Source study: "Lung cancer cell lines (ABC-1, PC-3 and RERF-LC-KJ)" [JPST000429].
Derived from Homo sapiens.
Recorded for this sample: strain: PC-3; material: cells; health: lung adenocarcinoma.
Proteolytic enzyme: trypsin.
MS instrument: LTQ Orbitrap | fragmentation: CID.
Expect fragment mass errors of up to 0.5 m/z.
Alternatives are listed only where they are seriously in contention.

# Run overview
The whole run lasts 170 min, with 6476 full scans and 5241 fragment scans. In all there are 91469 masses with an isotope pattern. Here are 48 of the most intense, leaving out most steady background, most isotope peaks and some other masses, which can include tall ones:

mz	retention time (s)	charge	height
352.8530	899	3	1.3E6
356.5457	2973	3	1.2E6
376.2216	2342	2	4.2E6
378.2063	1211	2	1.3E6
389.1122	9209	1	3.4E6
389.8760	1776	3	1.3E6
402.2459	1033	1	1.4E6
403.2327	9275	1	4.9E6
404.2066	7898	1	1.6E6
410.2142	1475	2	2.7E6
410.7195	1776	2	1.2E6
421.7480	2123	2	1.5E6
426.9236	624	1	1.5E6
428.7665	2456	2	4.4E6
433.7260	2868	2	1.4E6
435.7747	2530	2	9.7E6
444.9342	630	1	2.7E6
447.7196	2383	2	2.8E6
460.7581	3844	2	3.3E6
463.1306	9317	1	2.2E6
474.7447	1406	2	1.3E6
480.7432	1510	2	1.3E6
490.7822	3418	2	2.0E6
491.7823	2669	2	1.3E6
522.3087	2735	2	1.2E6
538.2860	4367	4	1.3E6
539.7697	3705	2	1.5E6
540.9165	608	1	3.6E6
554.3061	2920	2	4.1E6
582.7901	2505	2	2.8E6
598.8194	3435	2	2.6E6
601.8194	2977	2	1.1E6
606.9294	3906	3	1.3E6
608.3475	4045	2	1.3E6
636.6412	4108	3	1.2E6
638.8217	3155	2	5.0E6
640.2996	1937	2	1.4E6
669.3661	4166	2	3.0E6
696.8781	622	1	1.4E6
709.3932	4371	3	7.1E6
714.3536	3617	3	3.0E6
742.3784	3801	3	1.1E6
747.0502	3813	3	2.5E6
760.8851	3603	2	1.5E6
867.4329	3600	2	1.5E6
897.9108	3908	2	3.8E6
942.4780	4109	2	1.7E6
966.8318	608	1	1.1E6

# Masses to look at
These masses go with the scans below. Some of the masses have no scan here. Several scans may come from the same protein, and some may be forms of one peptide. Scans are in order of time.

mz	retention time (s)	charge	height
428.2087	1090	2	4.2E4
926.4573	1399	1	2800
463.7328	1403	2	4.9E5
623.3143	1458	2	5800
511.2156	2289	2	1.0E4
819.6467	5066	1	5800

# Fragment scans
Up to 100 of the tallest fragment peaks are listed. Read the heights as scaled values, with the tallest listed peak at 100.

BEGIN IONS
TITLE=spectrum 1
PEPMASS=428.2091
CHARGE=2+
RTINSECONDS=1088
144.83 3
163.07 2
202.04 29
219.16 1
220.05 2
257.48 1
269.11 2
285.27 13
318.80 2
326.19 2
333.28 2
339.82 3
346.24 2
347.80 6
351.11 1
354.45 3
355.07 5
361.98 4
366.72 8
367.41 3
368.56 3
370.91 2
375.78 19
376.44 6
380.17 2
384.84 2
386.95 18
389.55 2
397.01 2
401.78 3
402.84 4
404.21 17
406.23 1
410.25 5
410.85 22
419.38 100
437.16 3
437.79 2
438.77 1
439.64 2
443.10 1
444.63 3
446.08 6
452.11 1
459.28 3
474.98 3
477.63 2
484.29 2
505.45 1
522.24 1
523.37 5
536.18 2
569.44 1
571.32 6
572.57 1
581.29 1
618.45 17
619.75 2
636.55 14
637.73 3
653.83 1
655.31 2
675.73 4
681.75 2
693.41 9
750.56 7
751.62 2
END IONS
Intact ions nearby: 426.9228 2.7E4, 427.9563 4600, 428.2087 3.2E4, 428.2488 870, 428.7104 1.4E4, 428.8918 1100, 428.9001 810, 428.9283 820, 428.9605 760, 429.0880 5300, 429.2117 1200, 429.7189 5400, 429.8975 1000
Fragment assignments:
571.32	y6
285.27	b2
523.37	b4
636.55	b5
693.41	b6
750.56	b7
375.78	b7^2
404.21	b3-18
618.45	b5-18
419.38	prec-18^2
637.73	b5 isotope
751.62	b7 isotope
First choice: FHHTIGGS
Reliability: firm

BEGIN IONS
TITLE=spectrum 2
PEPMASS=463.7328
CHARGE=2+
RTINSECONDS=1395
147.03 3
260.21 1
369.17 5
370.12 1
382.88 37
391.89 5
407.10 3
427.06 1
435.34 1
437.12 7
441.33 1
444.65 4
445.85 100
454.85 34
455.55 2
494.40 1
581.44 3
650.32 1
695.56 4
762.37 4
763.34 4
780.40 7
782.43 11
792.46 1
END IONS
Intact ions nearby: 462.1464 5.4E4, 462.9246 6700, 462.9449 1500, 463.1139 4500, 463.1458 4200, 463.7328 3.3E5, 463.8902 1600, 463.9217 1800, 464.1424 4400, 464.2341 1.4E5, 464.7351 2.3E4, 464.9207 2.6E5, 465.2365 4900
Fragment assignments:
147.03	y1
260.21	y2
581.44	y5
695.56	y6
782.43	y7
391.89	y7^2
780.40	b8
382.88	y7-18^2
650.32	b7-17
762.37	b8-18
454.85	prec-18^2
First choice: GSSNSYAIK
Reliability: firm

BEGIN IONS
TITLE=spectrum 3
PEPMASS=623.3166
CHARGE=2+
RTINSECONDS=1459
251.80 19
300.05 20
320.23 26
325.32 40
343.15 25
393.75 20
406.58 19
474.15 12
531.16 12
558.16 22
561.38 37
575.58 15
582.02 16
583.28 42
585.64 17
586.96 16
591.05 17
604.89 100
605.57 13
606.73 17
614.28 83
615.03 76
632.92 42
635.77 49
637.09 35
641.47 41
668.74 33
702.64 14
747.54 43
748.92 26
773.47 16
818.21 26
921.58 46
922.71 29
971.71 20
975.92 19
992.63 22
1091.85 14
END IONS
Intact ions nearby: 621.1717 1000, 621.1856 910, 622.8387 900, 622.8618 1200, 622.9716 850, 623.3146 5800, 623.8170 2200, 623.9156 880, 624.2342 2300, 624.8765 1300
Fragment assignments:
561.38	y5
747.54	y7
921.58	y8
992.63	y9
325.32	b4
971.71	b10
614.28	prec-18^2
922.71	y8 isotope
First choice: PGVAC[+71.0371]SVSQAQK
Reliability: good

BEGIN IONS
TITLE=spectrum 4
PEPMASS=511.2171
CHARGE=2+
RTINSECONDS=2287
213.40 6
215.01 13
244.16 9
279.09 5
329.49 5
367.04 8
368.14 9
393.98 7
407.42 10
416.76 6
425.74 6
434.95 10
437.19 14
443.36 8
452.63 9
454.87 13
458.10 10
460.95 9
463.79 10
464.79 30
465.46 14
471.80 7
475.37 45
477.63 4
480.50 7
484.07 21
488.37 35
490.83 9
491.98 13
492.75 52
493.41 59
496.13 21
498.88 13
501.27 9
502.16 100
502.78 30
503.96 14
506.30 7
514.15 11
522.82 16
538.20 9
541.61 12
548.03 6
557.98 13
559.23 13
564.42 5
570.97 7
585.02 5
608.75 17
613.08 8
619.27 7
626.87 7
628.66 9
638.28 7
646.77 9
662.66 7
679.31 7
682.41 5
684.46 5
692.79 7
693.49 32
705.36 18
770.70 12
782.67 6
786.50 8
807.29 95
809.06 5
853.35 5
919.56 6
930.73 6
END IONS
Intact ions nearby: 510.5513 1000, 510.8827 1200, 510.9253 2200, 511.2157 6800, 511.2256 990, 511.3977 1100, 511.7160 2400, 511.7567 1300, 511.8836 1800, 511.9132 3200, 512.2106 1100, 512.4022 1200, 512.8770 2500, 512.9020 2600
Fragment assignments:
475.37	y4
693.49	y6
807.29	y7
454.87	y8^2
215.01	b2
502.16	prec-18^2
First choice: LTNSMMMHG
Reliability: good

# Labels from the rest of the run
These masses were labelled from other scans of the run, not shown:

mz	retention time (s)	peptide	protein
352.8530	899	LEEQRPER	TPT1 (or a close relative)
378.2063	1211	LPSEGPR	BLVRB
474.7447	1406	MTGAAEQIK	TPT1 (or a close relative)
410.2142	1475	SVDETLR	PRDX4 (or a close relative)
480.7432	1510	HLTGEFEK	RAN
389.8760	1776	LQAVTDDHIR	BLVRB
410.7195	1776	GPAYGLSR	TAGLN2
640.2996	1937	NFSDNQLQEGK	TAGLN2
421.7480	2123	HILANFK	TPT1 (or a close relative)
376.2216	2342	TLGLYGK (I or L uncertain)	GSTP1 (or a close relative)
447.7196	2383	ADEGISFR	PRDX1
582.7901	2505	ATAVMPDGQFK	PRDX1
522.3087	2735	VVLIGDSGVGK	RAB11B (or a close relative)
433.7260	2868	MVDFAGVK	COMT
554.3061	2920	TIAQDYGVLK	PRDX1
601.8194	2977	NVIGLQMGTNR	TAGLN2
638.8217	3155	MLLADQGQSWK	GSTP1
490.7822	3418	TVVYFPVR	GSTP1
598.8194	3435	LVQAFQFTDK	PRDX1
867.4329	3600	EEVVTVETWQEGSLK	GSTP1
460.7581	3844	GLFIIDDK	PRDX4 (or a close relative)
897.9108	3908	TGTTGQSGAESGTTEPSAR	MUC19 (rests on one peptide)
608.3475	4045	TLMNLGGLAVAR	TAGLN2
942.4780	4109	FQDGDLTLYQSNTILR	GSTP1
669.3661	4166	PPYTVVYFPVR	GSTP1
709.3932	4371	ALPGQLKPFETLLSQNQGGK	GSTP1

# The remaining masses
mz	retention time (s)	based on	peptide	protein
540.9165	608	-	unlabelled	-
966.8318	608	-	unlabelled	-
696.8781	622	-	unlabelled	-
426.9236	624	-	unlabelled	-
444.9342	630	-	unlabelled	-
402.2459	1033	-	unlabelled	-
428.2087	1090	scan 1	FHHTIGGS	RPL15
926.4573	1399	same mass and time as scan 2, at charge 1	GSSNSYAIK	RPS5
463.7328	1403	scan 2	GSSNSYAIK	RPS5
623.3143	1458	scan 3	PGVAC[+71.0371]SVSQAQK	RPL9
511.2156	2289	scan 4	LTNSMMMHG	RPS5
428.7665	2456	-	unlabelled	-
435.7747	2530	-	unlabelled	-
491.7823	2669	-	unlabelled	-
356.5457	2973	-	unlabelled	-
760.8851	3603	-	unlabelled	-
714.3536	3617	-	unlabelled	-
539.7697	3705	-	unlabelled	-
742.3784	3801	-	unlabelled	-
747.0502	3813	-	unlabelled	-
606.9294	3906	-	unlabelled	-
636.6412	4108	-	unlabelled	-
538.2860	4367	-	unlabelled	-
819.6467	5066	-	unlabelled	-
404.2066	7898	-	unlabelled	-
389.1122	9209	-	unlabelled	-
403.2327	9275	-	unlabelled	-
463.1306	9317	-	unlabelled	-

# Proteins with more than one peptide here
- Scans 2 and 4: 2 peptides of Small ribosomal subunit protein uS7 (RPS5, P46782). These scans cover residues 72-80 and 183-191 of its 204 residues.